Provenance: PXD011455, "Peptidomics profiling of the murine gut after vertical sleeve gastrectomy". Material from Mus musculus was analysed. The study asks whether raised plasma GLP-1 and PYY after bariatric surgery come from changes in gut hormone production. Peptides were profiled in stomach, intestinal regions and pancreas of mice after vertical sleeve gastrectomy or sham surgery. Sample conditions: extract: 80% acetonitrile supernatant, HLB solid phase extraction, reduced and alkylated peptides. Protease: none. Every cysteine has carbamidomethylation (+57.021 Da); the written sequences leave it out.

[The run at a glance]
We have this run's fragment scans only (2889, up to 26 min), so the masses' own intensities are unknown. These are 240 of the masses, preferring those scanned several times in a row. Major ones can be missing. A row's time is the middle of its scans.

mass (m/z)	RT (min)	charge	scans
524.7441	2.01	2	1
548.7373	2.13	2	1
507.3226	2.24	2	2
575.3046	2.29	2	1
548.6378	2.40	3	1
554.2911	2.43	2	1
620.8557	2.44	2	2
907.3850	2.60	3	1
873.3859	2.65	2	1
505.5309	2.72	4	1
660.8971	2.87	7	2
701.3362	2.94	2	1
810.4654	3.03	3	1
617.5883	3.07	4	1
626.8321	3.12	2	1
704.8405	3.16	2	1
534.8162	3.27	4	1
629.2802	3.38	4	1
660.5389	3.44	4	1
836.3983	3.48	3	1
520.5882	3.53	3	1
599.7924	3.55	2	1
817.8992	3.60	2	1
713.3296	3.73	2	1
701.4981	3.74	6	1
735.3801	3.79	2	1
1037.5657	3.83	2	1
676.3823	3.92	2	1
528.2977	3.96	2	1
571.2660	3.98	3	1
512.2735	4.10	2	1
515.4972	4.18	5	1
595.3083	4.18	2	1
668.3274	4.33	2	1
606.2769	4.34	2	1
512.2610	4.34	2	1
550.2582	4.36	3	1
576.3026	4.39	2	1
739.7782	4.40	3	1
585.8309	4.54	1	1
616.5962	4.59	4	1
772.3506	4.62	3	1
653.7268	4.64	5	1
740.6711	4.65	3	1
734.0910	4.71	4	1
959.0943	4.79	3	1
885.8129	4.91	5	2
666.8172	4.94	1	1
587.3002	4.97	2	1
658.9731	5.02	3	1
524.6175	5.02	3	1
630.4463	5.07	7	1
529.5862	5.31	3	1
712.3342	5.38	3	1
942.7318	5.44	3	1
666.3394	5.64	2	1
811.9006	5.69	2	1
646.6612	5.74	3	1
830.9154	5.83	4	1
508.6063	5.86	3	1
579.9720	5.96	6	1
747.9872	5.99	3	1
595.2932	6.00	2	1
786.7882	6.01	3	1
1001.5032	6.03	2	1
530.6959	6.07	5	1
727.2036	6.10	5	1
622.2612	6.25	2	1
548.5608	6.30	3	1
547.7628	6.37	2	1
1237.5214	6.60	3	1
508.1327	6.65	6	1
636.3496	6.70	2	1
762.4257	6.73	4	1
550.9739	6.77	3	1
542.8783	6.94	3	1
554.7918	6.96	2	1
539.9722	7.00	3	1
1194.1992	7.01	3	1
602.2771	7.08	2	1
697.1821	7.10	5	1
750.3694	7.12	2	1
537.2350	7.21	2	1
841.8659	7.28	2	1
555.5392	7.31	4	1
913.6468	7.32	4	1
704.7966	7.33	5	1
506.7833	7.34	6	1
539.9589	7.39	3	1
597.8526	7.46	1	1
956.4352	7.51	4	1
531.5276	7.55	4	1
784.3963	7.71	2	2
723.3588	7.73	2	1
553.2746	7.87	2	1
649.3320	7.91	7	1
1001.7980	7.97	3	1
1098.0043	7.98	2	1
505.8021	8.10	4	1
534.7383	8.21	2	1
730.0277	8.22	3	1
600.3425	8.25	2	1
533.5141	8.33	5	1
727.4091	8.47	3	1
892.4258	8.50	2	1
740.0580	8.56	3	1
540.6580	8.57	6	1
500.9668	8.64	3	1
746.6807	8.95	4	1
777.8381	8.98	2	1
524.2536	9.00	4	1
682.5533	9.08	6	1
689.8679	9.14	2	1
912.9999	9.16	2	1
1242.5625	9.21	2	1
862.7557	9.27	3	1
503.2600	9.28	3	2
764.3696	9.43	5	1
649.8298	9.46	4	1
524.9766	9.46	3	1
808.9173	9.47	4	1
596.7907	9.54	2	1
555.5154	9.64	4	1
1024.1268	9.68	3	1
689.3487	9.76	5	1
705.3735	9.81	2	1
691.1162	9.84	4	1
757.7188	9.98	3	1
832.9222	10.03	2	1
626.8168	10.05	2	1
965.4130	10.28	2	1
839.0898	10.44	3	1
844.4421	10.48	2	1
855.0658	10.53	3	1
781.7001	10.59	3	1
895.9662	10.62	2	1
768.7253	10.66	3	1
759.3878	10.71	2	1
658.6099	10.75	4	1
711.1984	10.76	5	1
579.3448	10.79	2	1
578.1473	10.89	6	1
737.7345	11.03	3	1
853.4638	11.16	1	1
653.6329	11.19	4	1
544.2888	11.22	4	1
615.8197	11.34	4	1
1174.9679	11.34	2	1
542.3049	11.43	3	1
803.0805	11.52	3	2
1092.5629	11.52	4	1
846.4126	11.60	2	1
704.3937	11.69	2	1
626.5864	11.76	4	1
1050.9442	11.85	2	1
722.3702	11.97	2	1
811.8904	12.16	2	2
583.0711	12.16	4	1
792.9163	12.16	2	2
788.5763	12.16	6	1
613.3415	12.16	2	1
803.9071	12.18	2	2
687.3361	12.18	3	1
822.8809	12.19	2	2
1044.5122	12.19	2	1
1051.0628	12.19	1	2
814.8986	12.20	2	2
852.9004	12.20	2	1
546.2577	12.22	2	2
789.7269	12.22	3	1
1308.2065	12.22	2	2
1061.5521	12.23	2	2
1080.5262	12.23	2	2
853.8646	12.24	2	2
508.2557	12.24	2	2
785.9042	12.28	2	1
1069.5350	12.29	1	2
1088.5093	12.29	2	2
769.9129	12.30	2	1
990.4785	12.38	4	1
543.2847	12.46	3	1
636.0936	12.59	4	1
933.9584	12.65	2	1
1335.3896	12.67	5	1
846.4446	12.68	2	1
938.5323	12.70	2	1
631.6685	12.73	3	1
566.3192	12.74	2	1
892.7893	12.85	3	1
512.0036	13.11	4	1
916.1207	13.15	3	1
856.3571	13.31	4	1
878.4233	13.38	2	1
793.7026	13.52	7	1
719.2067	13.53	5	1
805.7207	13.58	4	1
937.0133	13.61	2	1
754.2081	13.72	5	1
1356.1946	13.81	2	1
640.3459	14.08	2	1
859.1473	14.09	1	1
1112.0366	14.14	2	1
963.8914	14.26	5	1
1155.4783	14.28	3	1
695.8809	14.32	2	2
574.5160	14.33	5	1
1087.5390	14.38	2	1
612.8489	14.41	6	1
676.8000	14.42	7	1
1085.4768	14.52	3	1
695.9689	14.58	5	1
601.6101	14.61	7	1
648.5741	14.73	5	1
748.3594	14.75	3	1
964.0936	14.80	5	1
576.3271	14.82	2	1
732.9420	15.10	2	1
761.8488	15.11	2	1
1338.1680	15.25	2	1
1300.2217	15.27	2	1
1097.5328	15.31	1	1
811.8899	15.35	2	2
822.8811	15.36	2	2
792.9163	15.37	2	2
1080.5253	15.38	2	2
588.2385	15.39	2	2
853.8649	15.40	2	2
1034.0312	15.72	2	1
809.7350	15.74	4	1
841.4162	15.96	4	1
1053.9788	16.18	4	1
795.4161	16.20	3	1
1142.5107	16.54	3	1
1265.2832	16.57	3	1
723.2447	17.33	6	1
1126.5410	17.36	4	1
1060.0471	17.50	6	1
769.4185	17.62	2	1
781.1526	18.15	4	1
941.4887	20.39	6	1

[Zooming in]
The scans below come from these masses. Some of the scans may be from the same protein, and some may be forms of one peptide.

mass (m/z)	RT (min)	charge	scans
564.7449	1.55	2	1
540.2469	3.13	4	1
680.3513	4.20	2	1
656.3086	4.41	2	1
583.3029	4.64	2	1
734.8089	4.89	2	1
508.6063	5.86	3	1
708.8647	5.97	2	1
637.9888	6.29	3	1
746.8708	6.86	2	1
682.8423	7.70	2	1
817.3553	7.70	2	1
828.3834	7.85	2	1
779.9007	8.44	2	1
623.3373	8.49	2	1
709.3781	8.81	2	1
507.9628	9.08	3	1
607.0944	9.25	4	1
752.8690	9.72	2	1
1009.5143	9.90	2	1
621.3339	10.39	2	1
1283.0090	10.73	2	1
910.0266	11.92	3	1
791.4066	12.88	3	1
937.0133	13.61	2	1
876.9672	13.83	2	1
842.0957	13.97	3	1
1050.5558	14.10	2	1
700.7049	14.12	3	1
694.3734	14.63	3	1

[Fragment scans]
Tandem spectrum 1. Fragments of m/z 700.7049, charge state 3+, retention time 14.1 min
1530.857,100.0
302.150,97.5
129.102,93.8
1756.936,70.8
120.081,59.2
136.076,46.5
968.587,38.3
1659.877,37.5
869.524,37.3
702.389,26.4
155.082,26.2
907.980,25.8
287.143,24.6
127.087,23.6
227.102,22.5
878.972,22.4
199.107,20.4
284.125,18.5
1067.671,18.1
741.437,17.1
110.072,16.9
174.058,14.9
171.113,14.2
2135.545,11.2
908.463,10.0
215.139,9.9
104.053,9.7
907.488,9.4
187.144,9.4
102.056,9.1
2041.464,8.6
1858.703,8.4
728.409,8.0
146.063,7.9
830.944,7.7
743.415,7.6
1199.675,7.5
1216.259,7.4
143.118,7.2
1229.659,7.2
Proposed peptide: [Acetyl]-MLGPEGGEGYVVKLRGLPW, 99%
Fragment assignments:
302.150	y2
741.437	y6
869.524	y7
968.587	y8
1067.671	y9
1530.857	y14
1659.877	y15
1756.936	y16
878.972	y16++
907.488	y17++
174.058	b1
287.143	b2
728.409	y13-H2O++
146.063	a1
127.087	int GP-CO
143.118	int LG-CO
155.082	int GP
171.113	int LG
199.107	int PE-CO
227.102	int PE
284.125	int GPE
102.056	E immonium
104.053	M immonium
136.076	Y immonium

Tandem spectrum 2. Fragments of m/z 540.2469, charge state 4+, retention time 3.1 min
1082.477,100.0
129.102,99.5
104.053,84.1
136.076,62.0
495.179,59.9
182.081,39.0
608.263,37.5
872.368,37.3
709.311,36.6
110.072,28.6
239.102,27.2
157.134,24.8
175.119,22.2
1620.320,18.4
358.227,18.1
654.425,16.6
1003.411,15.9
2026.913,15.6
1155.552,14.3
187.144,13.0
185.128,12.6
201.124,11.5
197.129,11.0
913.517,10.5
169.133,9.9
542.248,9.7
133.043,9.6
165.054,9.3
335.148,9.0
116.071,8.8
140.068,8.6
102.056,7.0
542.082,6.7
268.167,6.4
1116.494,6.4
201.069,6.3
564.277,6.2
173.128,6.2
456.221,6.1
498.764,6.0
Proposed peptide: MNGTCRKGHLMYTLCCR, 99%
Fragment assignments:
175.119	y1
335.148	y2
495.179	y3
608.263	y4
709.311	y5
872.368	y6
1003.411	y7
1116.494	y8
2026.913	y16
1155.552	b10
104.053	M immonium
110.072	H immonium
133.043	C(cam) immonium
136.076	Y immonium

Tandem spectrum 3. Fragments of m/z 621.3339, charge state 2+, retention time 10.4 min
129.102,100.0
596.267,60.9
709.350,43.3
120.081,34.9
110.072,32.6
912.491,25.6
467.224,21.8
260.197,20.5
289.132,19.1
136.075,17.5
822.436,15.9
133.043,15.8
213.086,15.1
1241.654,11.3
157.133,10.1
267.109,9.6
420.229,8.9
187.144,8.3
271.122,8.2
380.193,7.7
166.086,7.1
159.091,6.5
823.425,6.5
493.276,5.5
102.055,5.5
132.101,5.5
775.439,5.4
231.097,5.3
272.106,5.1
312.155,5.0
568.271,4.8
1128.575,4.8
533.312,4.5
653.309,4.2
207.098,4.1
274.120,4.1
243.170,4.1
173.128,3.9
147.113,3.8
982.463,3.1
Proposed peptide: [Acetyl]-STVHEILCKL, 99%
Fragment assignments:
132.101	y1
260.197	y2
420.229	y3
533.312	y4
775.439	y6
912.491	y7
231.097	b2
467.224	b4
596.267	b5
709.350	b6
822.436	b7
982.463	b8
243.170	y2-NH3
213.086	b2-H2O
312.155	b3-H2O
102.055	a1
568.271	a5
1241.654	parent
267.109	int HE
274.120	int LC
289.132	int CK
380.193	int HEI
493.276	int HEIL
110.072	H immonium
133.043	C(cam) immonium

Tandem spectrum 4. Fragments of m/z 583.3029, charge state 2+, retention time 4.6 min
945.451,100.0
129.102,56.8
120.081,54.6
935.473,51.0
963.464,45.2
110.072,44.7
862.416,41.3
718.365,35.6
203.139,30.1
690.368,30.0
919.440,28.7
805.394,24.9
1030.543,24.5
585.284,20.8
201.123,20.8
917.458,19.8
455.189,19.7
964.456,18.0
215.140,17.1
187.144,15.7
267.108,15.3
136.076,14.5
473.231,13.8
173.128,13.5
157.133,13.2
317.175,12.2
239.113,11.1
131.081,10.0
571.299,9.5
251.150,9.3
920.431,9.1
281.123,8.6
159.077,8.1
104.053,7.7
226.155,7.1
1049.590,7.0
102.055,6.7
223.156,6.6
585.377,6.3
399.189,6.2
Proposed peptide: GGVRGGSFSGTLA, 90%
Fragment assignments:
203.139	y2
571.299	b7
718.365	b8
805.394	b9
862.416	b10
963.464	b11
945.451	b11-H2O
473.231	b11-H2O++
690.368	a8
935.473	a11
131.081	int GT-CO
159.077	int GT
187.144	int TL-CO
215.140	int TL
120.081	F immonium

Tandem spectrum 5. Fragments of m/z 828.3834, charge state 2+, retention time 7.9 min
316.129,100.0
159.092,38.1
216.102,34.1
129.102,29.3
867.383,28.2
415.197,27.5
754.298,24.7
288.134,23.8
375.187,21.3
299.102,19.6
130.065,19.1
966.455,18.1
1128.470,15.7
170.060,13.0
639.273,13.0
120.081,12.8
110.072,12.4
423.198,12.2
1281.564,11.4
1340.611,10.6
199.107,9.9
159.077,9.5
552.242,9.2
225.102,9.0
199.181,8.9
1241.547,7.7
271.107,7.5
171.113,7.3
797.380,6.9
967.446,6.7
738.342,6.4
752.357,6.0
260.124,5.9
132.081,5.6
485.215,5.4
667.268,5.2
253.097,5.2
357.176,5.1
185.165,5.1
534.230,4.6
Proposed peptide: WEVISDEHGIDPTGT, 90%
Fragment assignments:
375.187	y4
797.380	y8
1128.470	y11
1241.547	y12
1340.611	y13
316.129	b2
415.197	b3
1281.564	b11
159.077	y2-H2O
260.124	y3-H2O
357.176	y4-H2O
288.134	a2
171.113	int GI
199.107	int PT
423.198	int HGID
110.072	H immonium
159.092	W immonium

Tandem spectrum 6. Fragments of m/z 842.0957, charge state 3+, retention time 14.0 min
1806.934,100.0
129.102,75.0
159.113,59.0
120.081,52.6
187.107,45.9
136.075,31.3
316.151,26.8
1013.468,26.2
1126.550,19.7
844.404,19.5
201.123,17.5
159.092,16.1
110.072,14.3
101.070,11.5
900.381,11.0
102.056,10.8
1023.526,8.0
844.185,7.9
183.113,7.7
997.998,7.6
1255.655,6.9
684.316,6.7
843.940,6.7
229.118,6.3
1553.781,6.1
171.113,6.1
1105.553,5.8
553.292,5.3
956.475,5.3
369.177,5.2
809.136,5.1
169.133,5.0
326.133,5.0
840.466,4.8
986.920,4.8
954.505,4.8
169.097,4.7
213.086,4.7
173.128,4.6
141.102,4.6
Proposed peptide: SVEVDSTPGVDLAKILSEMRSQY, 90%
Fragment assignments:
684.316	y5
900.381	y7
1013.468	y8
1126.550	y9
1553.781	y13
1806.934	y16
954.505	y17++
997.998	y18++
187.107	b2
316.151	b3
169.097	b2-H2O
159.113	a2
173.128	int LS-CO
183.113	int LS-H2O
201.123	int LS
229.118	int VE
369.177	int PGVD
553.292	int PGVDLA
101.070	Q immonium
102.056	E immonium
136.075	Y immonium

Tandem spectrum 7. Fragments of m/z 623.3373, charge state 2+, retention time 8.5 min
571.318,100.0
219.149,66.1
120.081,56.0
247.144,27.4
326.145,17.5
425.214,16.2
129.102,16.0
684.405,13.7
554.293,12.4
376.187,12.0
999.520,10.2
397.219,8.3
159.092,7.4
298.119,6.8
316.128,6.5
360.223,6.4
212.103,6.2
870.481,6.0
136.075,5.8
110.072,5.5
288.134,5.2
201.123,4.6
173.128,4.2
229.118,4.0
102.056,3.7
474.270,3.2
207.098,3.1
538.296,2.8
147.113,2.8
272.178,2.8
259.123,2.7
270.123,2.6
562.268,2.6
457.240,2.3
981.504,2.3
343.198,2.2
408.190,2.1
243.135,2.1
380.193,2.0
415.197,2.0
Proposed peptide: FVEWIPNNVK, 99%
Fragment assignments:
147.113	y1
360.223	y3
474.270	y4
571.318	y5
684.405	y6
870.481	y7
999.520	y8
247.144	b2
376.187	b3
562.268	b4
129.102	y1-H2O
343.198	y3-NH3
457.240	y4-NH3
554.293	y5-NH3
981.504	y8-H2O
219.149	a2
201.123	int VE-CO
212.103	int PN
229.118	int VE
288.134	int EW-CO
298.119	int EW-H2O
316.128	int EW
326.145	int PNN
415.197	int VEW
425.214	int PNNV
102.056	E immonium
120.081	F immonium
159.092	W immonium

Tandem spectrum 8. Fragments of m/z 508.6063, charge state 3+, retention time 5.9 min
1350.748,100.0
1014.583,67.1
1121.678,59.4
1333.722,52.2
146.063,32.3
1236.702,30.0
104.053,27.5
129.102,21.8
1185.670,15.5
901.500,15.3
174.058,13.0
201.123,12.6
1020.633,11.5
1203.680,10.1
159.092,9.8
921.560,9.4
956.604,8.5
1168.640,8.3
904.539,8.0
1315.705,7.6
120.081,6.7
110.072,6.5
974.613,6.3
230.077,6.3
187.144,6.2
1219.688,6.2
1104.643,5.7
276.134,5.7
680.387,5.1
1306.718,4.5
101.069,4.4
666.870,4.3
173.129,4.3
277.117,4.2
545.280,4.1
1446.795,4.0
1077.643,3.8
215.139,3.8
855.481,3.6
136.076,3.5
Proposed peptide: [Acetyl]-MNDTVTIRTRKF, 45%; [Acetyl]-MNDTVTLRTRKF, 45%
Fragment assignments, assuming the first:
921.560	y7
1020.633	y8
1121.678	y9
1236.702	y10
1350.748	y11
174.058	b1
904.539	y7-NH3
1104.643	y9-NH3
1219.688	y10-NH3
1333.722	y11-NH3
666.870	y11-H2O++
146.063	a1
173.129	int TV-CO
187.144	int TI-CO
201.123	int TV
215.139	int TI
230.077	int ND
104.053	M immonium
120.081	F immonium

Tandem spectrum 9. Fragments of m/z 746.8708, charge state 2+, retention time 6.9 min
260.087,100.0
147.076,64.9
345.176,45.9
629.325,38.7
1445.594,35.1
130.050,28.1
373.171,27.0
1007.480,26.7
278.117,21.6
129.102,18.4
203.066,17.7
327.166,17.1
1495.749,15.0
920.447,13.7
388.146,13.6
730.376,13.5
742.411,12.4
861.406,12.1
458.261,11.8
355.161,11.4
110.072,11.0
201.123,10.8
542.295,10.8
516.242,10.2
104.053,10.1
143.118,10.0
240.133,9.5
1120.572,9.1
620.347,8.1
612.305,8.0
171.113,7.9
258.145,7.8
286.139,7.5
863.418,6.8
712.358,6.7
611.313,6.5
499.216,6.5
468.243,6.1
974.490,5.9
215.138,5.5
Proposed peptide: SDGLLSGNEKITMQ, 99%
Fragment assignments:
147.076	y1
278.117	y2
620.347	y5
863.418	y7
920.447	y8
1007.480	y9
1120.572	y10
203.066	b2
260.087	b3
373.171	b4
130.050	y1-NH3
355.161	b4-H2O
468.243	b5-H2O
612.305	b7-H2O
345.176	a4
143.118	int GL-CO
171.113	int GL
201.123	int LS
215.138	int IT
240.133	int EK-H2O
258.145	int EK
286.139	int DGL
388.146	int SGNE
104.053	M immonium

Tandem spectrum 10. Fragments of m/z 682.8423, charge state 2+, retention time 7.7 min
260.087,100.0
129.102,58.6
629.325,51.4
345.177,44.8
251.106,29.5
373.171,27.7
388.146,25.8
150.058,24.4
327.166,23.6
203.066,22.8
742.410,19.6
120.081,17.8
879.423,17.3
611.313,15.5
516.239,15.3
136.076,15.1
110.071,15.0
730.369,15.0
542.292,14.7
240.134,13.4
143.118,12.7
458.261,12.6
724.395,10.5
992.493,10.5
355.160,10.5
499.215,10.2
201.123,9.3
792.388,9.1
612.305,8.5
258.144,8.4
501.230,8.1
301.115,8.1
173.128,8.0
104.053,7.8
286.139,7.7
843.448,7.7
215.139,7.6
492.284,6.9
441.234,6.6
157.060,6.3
Compared with scan 9, the neutral mass is about 128.06 Da lighter. Shared peaks include scan 9's b2, b3 and b4. Shifted by that mass: scan 9's y2 to 150.058 (y1 here), y5 to 492.284 (y4 here), y8 to 792.388 (y7 here), y9 to 879.423 (y8 here).
Proposed peptide: SDGLLSGNEKITM, 99%
Fragment assignments:
150.058	y1
251.106	y2
492.284	y4
792.388	y7
879.423	y8
203.066	b2
260.087	b3
373.171	b4
355.160	b4-H2O
345.177	a4
240.134	int LSG-H2O
258.144	int LSG
286.139	int DGL
301.115	int GNE
388.146	int SGNE
104.053	M immonium

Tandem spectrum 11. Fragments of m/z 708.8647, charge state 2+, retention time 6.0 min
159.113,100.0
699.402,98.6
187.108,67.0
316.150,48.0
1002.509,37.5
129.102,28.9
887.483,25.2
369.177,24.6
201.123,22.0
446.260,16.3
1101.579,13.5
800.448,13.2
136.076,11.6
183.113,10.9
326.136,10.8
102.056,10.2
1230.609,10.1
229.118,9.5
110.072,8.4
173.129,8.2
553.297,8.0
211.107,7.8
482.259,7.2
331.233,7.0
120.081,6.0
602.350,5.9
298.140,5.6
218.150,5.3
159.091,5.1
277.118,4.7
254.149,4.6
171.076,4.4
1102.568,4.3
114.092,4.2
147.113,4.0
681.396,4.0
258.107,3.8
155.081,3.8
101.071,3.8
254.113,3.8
Proposed peptide: SVEVDSTPGVDLAK, 99%
Fragment assignments:
147.113	y1
218.150	y2
331.233	y3
446.260	y4
602.350	y6
699.402	y7
800.448	y8
887.483	y9
1002.509	y10
1101.579	y11
1230.609	y12
187.108	b2
316.150	b3
129.102	y1-H2O
201.123	y2-NH3
681.396	y7-H2O
298.140	b3-H2O
159.113	a2
155.081	int PG
211.107	int VE-H2O
229.118	int VE
254.149	int PGV
369.177	int PGVD
482.259	int PGVDL
553.297	int PGVDLA
102.056	E immonium

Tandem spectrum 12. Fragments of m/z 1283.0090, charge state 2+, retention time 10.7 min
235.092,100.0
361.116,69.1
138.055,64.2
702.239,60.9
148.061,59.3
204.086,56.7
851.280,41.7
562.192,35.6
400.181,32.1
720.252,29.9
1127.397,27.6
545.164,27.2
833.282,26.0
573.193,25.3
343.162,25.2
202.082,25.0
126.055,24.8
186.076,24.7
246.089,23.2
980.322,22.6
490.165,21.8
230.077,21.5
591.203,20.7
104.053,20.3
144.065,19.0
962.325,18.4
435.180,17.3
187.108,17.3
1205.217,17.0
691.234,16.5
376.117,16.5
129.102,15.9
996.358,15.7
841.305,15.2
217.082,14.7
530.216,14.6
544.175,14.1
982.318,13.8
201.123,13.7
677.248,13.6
Proposed peptide: TGEGMDEMEFTEAESNMNDLVSE, 90%
Fragment assignments:
148.061	y1
235.092	y2
591.203	b6
720.252	b7
851.280	b8
980.322	b9
1127.397	b10
217.082	y2-H2O
573.193	b6-H2O
702.239	b7-H2O
833.282	b8-H2O
962.325	b9-H2O
187.108	int VS
202.082	int SN
230.077	int ND
246.089	int NM
343.162	int NDL
361.116	int MND
376.117	int MDE
104.053	M immonium

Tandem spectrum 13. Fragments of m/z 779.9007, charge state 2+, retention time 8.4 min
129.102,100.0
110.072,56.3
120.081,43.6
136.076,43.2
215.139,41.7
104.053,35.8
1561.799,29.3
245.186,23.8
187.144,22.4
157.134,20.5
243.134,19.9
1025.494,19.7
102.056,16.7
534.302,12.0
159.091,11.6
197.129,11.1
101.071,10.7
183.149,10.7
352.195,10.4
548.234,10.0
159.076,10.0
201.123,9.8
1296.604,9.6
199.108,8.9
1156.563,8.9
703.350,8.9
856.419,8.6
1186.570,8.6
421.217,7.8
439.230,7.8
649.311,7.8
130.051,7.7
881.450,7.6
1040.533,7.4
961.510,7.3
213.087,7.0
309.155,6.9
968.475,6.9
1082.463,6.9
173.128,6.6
Proposed peptide: LTHSLGGGTGSGMGTLL, 99%
Fragment assignments:
245.186	y2
534.302	y5
215.139	b2
352.195	b3
439.230	b4
881.450	b10
968.475	b11
1025.494	b12
1156.563	b13
197.129	b2-H2O
421.217	b4-H2O
1296.604	b15-H2O
187.144	a2
104.053	M immonium
110.072	H immonium

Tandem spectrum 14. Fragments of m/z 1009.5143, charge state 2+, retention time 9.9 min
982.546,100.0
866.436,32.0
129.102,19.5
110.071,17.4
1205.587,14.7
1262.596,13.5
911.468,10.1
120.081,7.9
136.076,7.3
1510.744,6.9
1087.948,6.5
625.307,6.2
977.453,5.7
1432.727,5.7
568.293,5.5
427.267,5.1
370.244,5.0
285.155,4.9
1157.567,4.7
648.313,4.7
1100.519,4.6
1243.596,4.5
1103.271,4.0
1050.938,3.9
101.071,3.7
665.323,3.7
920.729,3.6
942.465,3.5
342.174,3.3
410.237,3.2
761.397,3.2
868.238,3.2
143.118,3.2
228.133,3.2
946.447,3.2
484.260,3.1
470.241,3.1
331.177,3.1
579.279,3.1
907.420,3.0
Proposed peptide: GLGGIGMGLGPGGQPIDANHLS, 90%
Fragment assignments:
470.241	y4
866.436	y8
1205.587	y12
1262.596	y13
1432.727	y15
228.133	b3
285.155	b4
977.453	y9-NH3
568.293	b7-H2O
625.307	b8-H2O
143.118	a2
648.313	int PIDANH
101.071	Q immonium
110.071	H immonium

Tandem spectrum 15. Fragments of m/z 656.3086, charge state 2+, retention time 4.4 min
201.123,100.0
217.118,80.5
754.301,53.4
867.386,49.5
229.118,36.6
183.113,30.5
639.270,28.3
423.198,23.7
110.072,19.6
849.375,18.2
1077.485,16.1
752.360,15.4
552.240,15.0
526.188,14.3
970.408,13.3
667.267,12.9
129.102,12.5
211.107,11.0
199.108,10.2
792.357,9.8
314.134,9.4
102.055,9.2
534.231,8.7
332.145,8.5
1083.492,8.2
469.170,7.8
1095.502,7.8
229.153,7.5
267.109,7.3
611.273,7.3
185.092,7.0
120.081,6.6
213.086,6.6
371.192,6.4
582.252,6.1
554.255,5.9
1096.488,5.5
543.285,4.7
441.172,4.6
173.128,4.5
Proposed peptide: EVISDEHGIDPT, 90%
Fragment assignments:
217.118	y2
332.145	y3
970.408	y9
1083.492	y10
229.118	b2
867.386	b8
1095.502	b10
199.108	y2-H2O
314.134	y3-H2O
211.107	b2-H2O
792.357	b7-H2O
849.375	b8-H2O
1077.485	b10-H2O
102.055	a1
201.123	a2
185.092	int DP-CO
213.086	int DP
267.109	int EH
423.198	int HGID
469.170	int SDEH
110.072	H immonium

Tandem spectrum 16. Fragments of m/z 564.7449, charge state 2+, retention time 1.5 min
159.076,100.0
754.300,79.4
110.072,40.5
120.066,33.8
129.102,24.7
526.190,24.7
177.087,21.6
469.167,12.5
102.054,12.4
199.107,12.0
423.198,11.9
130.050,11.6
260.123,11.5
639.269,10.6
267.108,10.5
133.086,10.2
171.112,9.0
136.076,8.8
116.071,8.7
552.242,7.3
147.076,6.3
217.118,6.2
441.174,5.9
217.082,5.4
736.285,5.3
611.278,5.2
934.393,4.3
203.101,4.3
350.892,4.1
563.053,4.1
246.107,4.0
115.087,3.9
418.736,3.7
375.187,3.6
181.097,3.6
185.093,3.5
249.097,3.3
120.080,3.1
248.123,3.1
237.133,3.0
Proposed peptide: SDEHGIDPTGT, 95%
Fragment assignments:
120.066	y1
177.087	y2
375.187	y4
469.167	b4
526.190	b5
639.269	b6
754.300	b7
102.054	y1-H2O
159.076	y2-H2O
260.123	y3-H2O
736.285	b7-H2O
934.393	b9-H2O
441.174	a4
611.278	a6
171.112	int GI
181.097	int PT-H2O
199.107	int PT
249.097	int EH-H2O
267.108	int EH
423.198	int HGID
110.072	H immonium

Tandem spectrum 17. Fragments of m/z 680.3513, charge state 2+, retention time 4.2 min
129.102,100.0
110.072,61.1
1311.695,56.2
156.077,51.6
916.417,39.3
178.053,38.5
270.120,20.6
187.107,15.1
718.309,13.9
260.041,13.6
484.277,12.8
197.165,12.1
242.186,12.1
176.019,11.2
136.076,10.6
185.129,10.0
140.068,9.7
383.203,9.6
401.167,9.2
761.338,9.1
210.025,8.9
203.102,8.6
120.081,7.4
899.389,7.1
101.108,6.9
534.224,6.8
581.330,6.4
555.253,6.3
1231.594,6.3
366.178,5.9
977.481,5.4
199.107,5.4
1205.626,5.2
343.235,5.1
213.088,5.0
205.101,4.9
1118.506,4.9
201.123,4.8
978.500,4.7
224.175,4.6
Proposed peptide: KLTTPTYGDLNH, 99%
Fragment assignments:
156.077	y1
270.120	y2
383.203	y3
555.253	y5
718.309	y6
916.417	y8
1118.506	y10
1231.594	y11
242.186	b2
343.235	b3
977.481	b9
366.178	y3-NH3
899.389	y8-NH3
224.175	b2-H2O
101.108	a1
199.107	int TP
203.102	int TT
110.072	H immonium
136.076	Y immonium

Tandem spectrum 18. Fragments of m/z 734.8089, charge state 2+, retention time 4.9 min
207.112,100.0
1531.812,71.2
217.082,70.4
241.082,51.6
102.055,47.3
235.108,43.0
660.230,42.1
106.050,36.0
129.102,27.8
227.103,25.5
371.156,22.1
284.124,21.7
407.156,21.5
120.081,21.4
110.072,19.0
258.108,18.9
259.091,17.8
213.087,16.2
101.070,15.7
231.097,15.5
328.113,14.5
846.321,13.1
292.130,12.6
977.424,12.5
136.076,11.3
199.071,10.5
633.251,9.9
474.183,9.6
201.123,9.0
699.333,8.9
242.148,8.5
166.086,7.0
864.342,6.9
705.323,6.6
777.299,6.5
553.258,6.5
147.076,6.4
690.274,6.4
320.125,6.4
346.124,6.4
Proposed peptide: SFGDPEGSSLQEES, 99%
Fragment assignments:
106.050	y1
235.108	b2
292.130	b3
407.156	b4
633.251	b6
690.274	b7
777.299	b8
864.342	b9
977.424	b10
217.082	y2-H2O
346.124	y3-H2O
474.183	y4-H2O
846.321	b9-H2O
207.112	a2
201.123	int SL
213.087	int DP
227.103	int PE
231.097	int EE-CO
241.082	int EE-H2O
242.148	int LQ
258.108	int QE
259.091	int EE
284.124	int PEG
320.125	int FGD
371.156	int PEGS
101.070	Q immonium
102.055	E immonium
120.081	F immonium

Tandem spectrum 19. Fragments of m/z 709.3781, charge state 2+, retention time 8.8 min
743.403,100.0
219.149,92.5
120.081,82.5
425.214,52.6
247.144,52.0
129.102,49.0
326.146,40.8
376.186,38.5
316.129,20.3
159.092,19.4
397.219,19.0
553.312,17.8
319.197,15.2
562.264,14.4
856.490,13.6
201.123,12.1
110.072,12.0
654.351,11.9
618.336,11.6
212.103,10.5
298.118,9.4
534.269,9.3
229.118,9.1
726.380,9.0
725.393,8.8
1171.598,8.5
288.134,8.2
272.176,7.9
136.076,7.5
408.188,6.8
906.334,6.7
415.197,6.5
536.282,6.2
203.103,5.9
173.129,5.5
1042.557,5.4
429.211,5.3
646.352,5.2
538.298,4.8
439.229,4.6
Compared with scan 7, this peptide measures about 172.08 Da heavier. The peaks in common include that scan's b2, b3 and b4. Shifted by that mass: scan 7's y1 to 319.197 (y3 here), y4 to 646.352 (y6 here), y5 to 743.403 (y7 here), y6 to 856.490 (y8 here), y7 to 1042.557 (y9 here).
Proposed peptide: FVEWIPNNVKTA, 99%
Fragment assignments:
319.197	y3
646.352	y6
743.403	y7
856.490	y8
1042.557	y9
1171.598	y10
247.144	b2
376.186	b3
562.264	b4
725.393	y7-H2O
726.380	y7-NH3
219.149	a2
534.269	a4
201.123	int VE-CO
212.103	int PN
229.118	int VE
288.134	int EW-CO
298.118	int EW-H2O
316.129	int EW
326.146	int PNN
415.197	int VEW
425.214	int PNNV
429.211	int EWI
439.229	int IPNN
553.312	int PNNVK
120.081	F immonium
159.092	W immonium

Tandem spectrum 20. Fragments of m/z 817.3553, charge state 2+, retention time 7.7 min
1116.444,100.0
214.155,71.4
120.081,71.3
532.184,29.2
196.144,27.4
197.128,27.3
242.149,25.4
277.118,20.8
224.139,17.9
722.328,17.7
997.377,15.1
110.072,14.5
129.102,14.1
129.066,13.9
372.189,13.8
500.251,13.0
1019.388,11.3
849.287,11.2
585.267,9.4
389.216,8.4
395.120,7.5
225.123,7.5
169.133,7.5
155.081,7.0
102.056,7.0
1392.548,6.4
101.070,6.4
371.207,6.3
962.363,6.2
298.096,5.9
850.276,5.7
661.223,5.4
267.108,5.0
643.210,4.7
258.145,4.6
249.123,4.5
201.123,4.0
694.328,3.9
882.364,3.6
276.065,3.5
Proposed peptide: QIFEPGLGMEHCDT, 99%
Fragment assignments:
395.120	y3
532.184	y4
661.223	y5
849.287	y7
962.363	y8
1019.388	y9
1116.444	y10
1392.548	y12
242.149	b2
389.216	b3
102.056	y1-H2O
643.210	y5-H2O
224.139	b2-H2O
225.123	b2-NH3
371.207	b3-H2O
372.189	b3-NH3
500.251	b4-H2O
101.070	a1
214.155	a2
155.081	int PG
249.123	int FE-CO
267.108	int EH
276.065	int CD
277.118	int FE
298.096	int HC
585.267	int PGLGME
110.072	H immonium
120.081	F immonium

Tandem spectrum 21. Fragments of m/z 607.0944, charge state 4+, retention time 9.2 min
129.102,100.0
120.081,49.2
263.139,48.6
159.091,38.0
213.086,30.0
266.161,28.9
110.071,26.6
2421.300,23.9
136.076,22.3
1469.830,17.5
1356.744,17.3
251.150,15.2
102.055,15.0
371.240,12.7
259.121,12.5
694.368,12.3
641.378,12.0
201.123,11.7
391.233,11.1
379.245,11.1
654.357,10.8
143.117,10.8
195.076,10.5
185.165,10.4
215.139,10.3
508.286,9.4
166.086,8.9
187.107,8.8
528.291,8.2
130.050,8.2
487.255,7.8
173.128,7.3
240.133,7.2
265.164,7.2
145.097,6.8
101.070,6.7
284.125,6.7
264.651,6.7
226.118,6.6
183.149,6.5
Proposed peptide: [Acetyl]-STAGKVIKCKAAVLWELHKPF, 90%
Fragment assignments:
166.086	y1
263.139	y2
391.233	y3
528.291	y4
264.651	y4++
641.378	y5
130.050	b1
487.255	b5
1356.744	b13
1469.830	b14
213.086	b2-H2O
284.125	b3-H2O
102.055	a1
251.150	int LH
266.161	int HK
379.245	int LHK
508.286	int ELHK
110.071	H immonium
120.081	F immonium
159.091	W immonium

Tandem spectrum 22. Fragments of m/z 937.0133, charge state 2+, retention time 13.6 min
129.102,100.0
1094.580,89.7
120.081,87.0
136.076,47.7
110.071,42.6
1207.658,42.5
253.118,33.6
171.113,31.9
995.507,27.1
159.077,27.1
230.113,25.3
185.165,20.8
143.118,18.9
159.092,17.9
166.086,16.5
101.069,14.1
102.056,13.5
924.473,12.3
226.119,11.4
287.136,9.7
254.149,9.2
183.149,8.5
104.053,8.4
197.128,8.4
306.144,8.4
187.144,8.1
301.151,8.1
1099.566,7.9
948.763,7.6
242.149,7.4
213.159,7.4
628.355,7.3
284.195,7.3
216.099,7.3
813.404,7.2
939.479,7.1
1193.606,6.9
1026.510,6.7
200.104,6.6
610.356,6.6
Proposed peptide: AVLSKEYGFVLLTGAASF, 90%
Fragment assignments:
166.086	y1
253.118	y2
171.113	b2
284.195	b3
628.355	b6
995.507	b9
1094.580	b10
1207.658	b11
306.144	y3-H2O
610.356	b6-H2O
143.118	a2
159.077	int TG
185.165	int VL-CO
200.104	int GAA
213.159	int VL
230.113	int TGA
287.136	int GAAS
301.151	int TGAA
102.056	E immonium
120.081	F immonium
136.076	Y immonium

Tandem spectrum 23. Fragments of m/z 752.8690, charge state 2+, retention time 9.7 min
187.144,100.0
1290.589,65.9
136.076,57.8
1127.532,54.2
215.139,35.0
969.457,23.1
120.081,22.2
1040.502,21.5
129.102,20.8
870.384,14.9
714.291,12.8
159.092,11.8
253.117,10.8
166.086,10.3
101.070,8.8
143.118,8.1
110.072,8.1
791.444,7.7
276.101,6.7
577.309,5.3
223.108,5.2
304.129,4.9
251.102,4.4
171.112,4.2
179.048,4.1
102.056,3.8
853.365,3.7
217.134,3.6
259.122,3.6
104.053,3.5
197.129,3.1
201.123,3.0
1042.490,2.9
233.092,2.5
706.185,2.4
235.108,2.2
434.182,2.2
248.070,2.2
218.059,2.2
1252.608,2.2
Proposed peptide: TLYSAVRPFGCSF, 99%
Fragment assignments:
166.086	y1
253.117	y2
714.291	y6
870.384	y7
969.457	y8
1040.502	y9
1127.532	y10
1290.589	y11
215.139	b2
791.444	b7
1252.608	b11
235.108	y2-H2O
853.365	y7-NH3
197.129	b2-H2O
187.144	a2
143.118	int AV-CO
171.112	int AV
218.059	int GC
223.108	int YS-CO
233.092	int YS-H2O
248.070	int CS
251.102	int YS
120.081	F immonium
136.076	Y immonium

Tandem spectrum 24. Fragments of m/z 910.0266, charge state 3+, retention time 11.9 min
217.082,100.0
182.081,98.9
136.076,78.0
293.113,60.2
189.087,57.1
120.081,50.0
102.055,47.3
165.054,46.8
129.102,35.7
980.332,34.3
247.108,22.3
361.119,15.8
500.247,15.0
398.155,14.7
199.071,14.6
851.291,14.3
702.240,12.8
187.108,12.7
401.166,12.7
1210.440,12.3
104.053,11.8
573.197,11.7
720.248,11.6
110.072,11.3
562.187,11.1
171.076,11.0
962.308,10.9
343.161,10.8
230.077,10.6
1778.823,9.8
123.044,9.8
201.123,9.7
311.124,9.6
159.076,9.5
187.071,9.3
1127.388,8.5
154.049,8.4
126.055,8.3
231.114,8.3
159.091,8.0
Relative to scan 12, the neutral mass is about 163.05 Da heavier. Shared peaks include scan 12's b7, b8 and b9. Moved by the same mass: that scan's y1 to 311.124 (y2 here), y2 to 398.155 (y3 here).
Proposed peptide: TGEGMDEMEFTEAESNMNDLVSEY, 90%
Fragment assignments:
182.081	y1
311.124	y2
398.155	y3
159.076	b2
720.248	b7
851.291	b8
980.332	b9
293.113	y2-H2O
573.197	b6-H2O
702.240	b7-H2O
1210.440	b11-H2O
187.071	int GE
187.108	int VS
189.087	int ES-CO
199.071	int ES-H2O
217.082	int ES
230.077	int ND
343.161	int NDL
361.119	int MND
102.055	E immonium
104.053	M immonium
120.081	F immonium
136.076	Y immonium

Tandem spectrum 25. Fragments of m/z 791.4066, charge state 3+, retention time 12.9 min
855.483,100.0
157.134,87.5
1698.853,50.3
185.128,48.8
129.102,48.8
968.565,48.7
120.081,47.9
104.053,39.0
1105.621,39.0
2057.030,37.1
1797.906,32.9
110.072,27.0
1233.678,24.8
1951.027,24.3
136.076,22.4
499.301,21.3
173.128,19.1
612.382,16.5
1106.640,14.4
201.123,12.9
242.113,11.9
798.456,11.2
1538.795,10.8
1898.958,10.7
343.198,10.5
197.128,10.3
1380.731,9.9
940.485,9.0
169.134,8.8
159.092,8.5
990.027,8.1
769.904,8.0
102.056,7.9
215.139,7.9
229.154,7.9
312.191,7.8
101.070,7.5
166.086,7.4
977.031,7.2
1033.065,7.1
Proposed peptide: ALMGTTVCSAFQHLGWIRPGLG, 99%
Fragment assignments:
343.198	y4
499.301	y5
612.382	y6
798.456	y7
855.483	y8
968.565	y9
1105.621	y10
1233.678	y11
1380.731	y12
1538.795	y14
769.904	y14++
1698.853	y15
1797.906	y16
1898.958	y17
2057.030	y19
185.128	b2
157.134	a2
173.128	int TV-CO
201.123	int TV
101.070	Q immonium
104.053	M immonium
110.072	H immonium
120.081	F immonium
159.092	W immonium

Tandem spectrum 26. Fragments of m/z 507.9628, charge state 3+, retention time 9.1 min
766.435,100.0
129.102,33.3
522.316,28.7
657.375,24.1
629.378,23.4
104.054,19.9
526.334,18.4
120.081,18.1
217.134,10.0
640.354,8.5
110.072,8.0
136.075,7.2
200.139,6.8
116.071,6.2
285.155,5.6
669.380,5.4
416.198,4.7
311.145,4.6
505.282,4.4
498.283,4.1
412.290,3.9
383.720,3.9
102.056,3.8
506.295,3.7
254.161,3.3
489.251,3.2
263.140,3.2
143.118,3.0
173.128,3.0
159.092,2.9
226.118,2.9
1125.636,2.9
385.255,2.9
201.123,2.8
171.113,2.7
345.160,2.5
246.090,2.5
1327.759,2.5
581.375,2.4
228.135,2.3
Proposed peptide: KLAVNMVPFPRLH, 99%
Fragment assignments:
522.316	y4
669.380	y5
766.435	y6
383.720	y6++
412.290	b4
526.334	b5
657.375	b6
505.282	y4-NH3
640.354	b6-NH3
629.378	a6
143.118	int AV-CO
171.113	int AV
246.090	int NM
254.161	int PR
285.155	int AVN
345.160	int VNM
416.198	int AVNM
498.283	int PFPR
104.054	M immonium
110.072	H immonium
120.081	F immonium

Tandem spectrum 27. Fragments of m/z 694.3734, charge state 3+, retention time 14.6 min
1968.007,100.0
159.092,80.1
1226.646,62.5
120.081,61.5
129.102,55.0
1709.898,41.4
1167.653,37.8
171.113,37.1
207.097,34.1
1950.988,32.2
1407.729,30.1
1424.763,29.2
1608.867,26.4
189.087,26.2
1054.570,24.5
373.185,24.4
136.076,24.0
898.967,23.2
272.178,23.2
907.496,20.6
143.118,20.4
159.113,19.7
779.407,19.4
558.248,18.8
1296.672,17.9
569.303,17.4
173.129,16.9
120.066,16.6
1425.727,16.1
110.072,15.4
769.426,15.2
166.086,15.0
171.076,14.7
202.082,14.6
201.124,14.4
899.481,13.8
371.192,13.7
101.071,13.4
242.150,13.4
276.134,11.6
Proposed peptide: IGNSTAIQELFKRISEQF, 99%
Fragment assignments:
166.086	y1
779.407	y6
907.496	y7
1054.570	y8
1167.653	y9
1296.672	y10
1424.763	y11
769.426	y12++
1608.867	y13
1709.898	y14
898.967	y15++
1968.007	y17
171.113	b2
276.134	y2-H2O
1407.729	y11-NH3
1950.988	y17-NH3
143.118	a2
171.076	int ST-H2O
173.129	int IS-CO
189.087	int ST
201.124	int IS
202.082	int NS
242.150	int IQ
371.192	int IQE
101.071	Q immonium
120.081	F immonium

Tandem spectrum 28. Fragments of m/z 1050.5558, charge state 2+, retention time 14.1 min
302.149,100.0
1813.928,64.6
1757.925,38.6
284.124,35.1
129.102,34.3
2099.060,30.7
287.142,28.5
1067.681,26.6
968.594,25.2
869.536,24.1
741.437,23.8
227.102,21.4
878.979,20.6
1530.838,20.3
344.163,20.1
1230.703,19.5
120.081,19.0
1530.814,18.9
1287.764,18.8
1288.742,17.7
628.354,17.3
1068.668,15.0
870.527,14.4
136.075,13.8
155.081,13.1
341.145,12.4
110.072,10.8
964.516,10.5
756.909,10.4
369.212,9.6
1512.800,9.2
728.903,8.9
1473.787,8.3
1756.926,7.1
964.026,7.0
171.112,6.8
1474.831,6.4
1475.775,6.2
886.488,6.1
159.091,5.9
The same neutral mass as scan 1, in a different charge state and at about the same time. The peaks in common include scan 1's y2, y6, y7, y8, y9, y14, y16 and y16++.
Proposed peptide: [Acetyl]-MLGPEGGEGYVVKLRGLPW, 99%
Fragment assignments:
302.149	y2
628.354	y5
741.437	y6
869.536	y7
968.594	y8
1067.681	y9
1287.764	y11
1530.838	y14
1756.926	y16
878.979	y16++
1813.928	y17
964.026	y18++
287.142	b2
344.163	b3
728.903	y13-NH3++
756.909	y14-H2O++
155.081	int GP
171.112	int LG
227.102	int PE
284.124	int GPE
341.145	int GPEG
136.075	Y immonium
159.091	W immonium

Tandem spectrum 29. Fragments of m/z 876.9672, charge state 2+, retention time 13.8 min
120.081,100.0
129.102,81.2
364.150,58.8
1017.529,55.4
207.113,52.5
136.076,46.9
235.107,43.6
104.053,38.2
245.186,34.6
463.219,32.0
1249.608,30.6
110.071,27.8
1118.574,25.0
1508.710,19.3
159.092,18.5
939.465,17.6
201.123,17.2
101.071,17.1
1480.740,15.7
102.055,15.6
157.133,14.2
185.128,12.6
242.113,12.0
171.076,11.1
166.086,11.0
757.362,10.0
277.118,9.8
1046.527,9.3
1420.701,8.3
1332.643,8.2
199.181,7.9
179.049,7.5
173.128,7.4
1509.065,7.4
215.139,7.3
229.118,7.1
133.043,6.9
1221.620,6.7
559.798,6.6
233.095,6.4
Proposed peptide: SFEVIGRLDTMTSALL, 90%
Fragment assignments:
245.186	y2
235.107	b2
364.150	b3
463.219	b4
1017.529	b9
1118.574	b10
559.798	b10++
1249.608	b11
1332.643	b12-H2O
1420.701	b13-NH3
207.113	a2
1221.620	a11
157.133	int AL-CO
185.128	int AL
201.123	int EV-CO
229.118	int EV
233.095	int TM
277.118	int FE
102.055	E immonium
104.053	M immonium
120.081	F immonium

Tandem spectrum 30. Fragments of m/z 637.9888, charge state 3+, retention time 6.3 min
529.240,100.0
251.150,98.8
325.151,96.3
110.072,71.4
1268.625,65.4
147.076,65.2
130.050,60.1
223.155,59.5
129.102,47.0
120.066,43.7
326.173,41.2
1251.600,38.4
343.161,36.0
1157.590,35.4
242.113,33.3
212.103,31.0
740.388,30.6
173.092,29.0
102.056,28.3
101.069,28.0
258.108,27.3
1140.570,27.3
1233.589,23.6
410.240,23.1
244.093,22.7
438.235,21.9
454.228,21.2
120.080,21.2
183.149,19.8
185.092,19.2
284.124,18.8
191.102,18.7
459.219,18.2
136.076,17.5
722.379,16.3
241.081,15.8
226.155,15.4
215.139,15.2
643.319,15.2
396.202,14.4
Proposed peptide: HLYDPKLGTDQPLDQAT, 90%
Fragment assignments:
120.066	y1
191.102	y2
251.150	b2
529.240	b4
1140.570	b10
1268.625	b11
102.056	y1-H2O
173.092	y2-H2O
396.202	b3-H2O
1251.600	b11-NH3
223.155	a2
226.155	int PK
244.093	int DQ
326.173	int PLD
454.228	int DQPL
110.072	H immonium
136.076	Y immonium

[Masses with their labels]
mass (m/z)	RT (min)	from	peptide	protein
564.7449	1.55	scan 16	SDEHGIDPTGT	Tubb4b (or a close relative)
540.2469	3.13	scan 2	MNGTCRKGHLMYTLCCR	Defa3 (or a close relative)
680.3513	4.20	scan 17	KLTTPTYGDLNH	Tubb4b (or a close relative)
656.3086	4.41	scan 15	EVISDEHGIDPT	Tubb4b (or a close relative)
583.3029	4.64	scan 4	GGVRGGSFSGTLA	Krt19 (or a close relative)
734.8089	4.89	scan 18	SFGDPEGSSLQEES	Defa3 (or a close relative)
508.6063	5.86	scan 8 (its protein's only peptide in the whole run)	[Acetyl]-MNDTVTIRTRKF (I or L uncertain)	Rps24 (rests on one peptide)
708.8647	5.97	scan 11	SVEVDSTPGVDLAK	Krt19 (or a close relative)
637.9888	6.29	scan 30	HLYDPKLGTDQPLDQAT	Cnn1
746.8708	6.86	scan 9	SDGLLSGNEKITMQ	Krt19 (or a close relative)
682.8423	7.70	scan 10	SDGLLSGNEKITM	Krt19 (or a close relative)
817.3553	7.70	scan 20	QIFEPGLGMEHCDT	Cnn1
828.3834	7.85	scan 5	WEVISDEHGIDPTGT	Tubb4b (or a close relative)
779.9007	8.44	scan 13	LTHSLGGGTGSGMGTLL	Tubb4b (or a close relative)
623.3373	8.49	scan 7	FVEWIPNNVK	Tubb4b (or a close relative)
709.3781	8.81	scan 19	FVEWIPNNVKTA	Tubb4b (or a close relative)
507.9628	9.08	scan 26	KLAVNMVPFPRLH	Tubb4b (or a close relative)
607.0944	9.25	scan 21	[Acetyl]-STAGKVIKCKAAVLWELHKPF	Adh1
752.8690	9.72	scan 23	TLYSAVRPFGCSF	Psma3
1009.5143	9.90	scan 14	GLGGIGMGLGPGGQPIDANHLS	Hnrnpm
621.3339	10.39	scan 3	[Acetyl]-STVHEILCKL	Anxa2
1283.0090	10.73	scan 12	TGEGMDEMEFTEAESNMNDLVSE	Tubb4b (or a close relative)
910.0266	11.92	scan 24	TGEGMDEMEFTEAESNMNDLVSEY	Tubb4b (or a close relative)
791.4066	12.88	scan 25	ALMGTTVCSAFQHLGWIRPGLG	Mgst3
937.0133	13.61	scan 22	AVLSKEYGFVLLTGAASF	Mgst3
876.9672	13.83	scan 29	SFEVIGRLDTMTSALL	Adh1
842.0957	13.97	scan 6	SVEVDSTPGVDLAKILSEMRSQY	Krt19 (or a close relative)
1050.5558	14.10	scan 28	[Acetyl]-MLGPEGGEGYVVKLRGLPW	Hnrnpf
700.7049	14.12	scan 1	[Acetyl]-MLGPEGGEGYVVKLRGLPW	Hnrnpf
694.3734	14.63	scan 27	IGNSTAIQELFKRISEQF	Tubb4b (or a close relative)

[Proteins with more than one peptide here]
- Scans 2 and 18: 2 peptides of Alpha-defensin 3 (Defa3, P28310). These scans cover residues 45-58 and 77-93 of its 93 residues. Each could also come from a close relative.
- Scans 4, 6, 9, 10 and 11: 5 peptides of Keratin, type I cytoskeletal 19 (Krt19, P19001). These scans cover residues 61-73, 75-88 and 237-259 of its 403 residues.
- Scans 5, 7, 12, 13, 15, 16, 17, 19, 24, 26 and 27: 11 peptides of Tubulin beta-4B chain (Tubb4b, P68372). These scans cover residues 21-35, 135-151, 216-227, 252-264, 341-352, 368-385 and 399-422 of its 445 residues. Each could also come from a close relative.
- Scans 20 and 30: 2 peptides of Calponin-1 (Cnn1, Q08091). These scans cover residues 187-203 and 227-240 of its 297 residues.
- Scans 21 and 29: 2 peptides of Alcohol dehydrogenase 1 (Adh1, P00329). These scans cover residues 2-22 and 266-281 of its 375 residues.
- Scans 22 and 25: 2 peptides of Glutathione S-transferase 3, mitochondrial (Mgst3, Q9CPU4). These scans cover residues 2-19 and 124-145 of its 153 residues.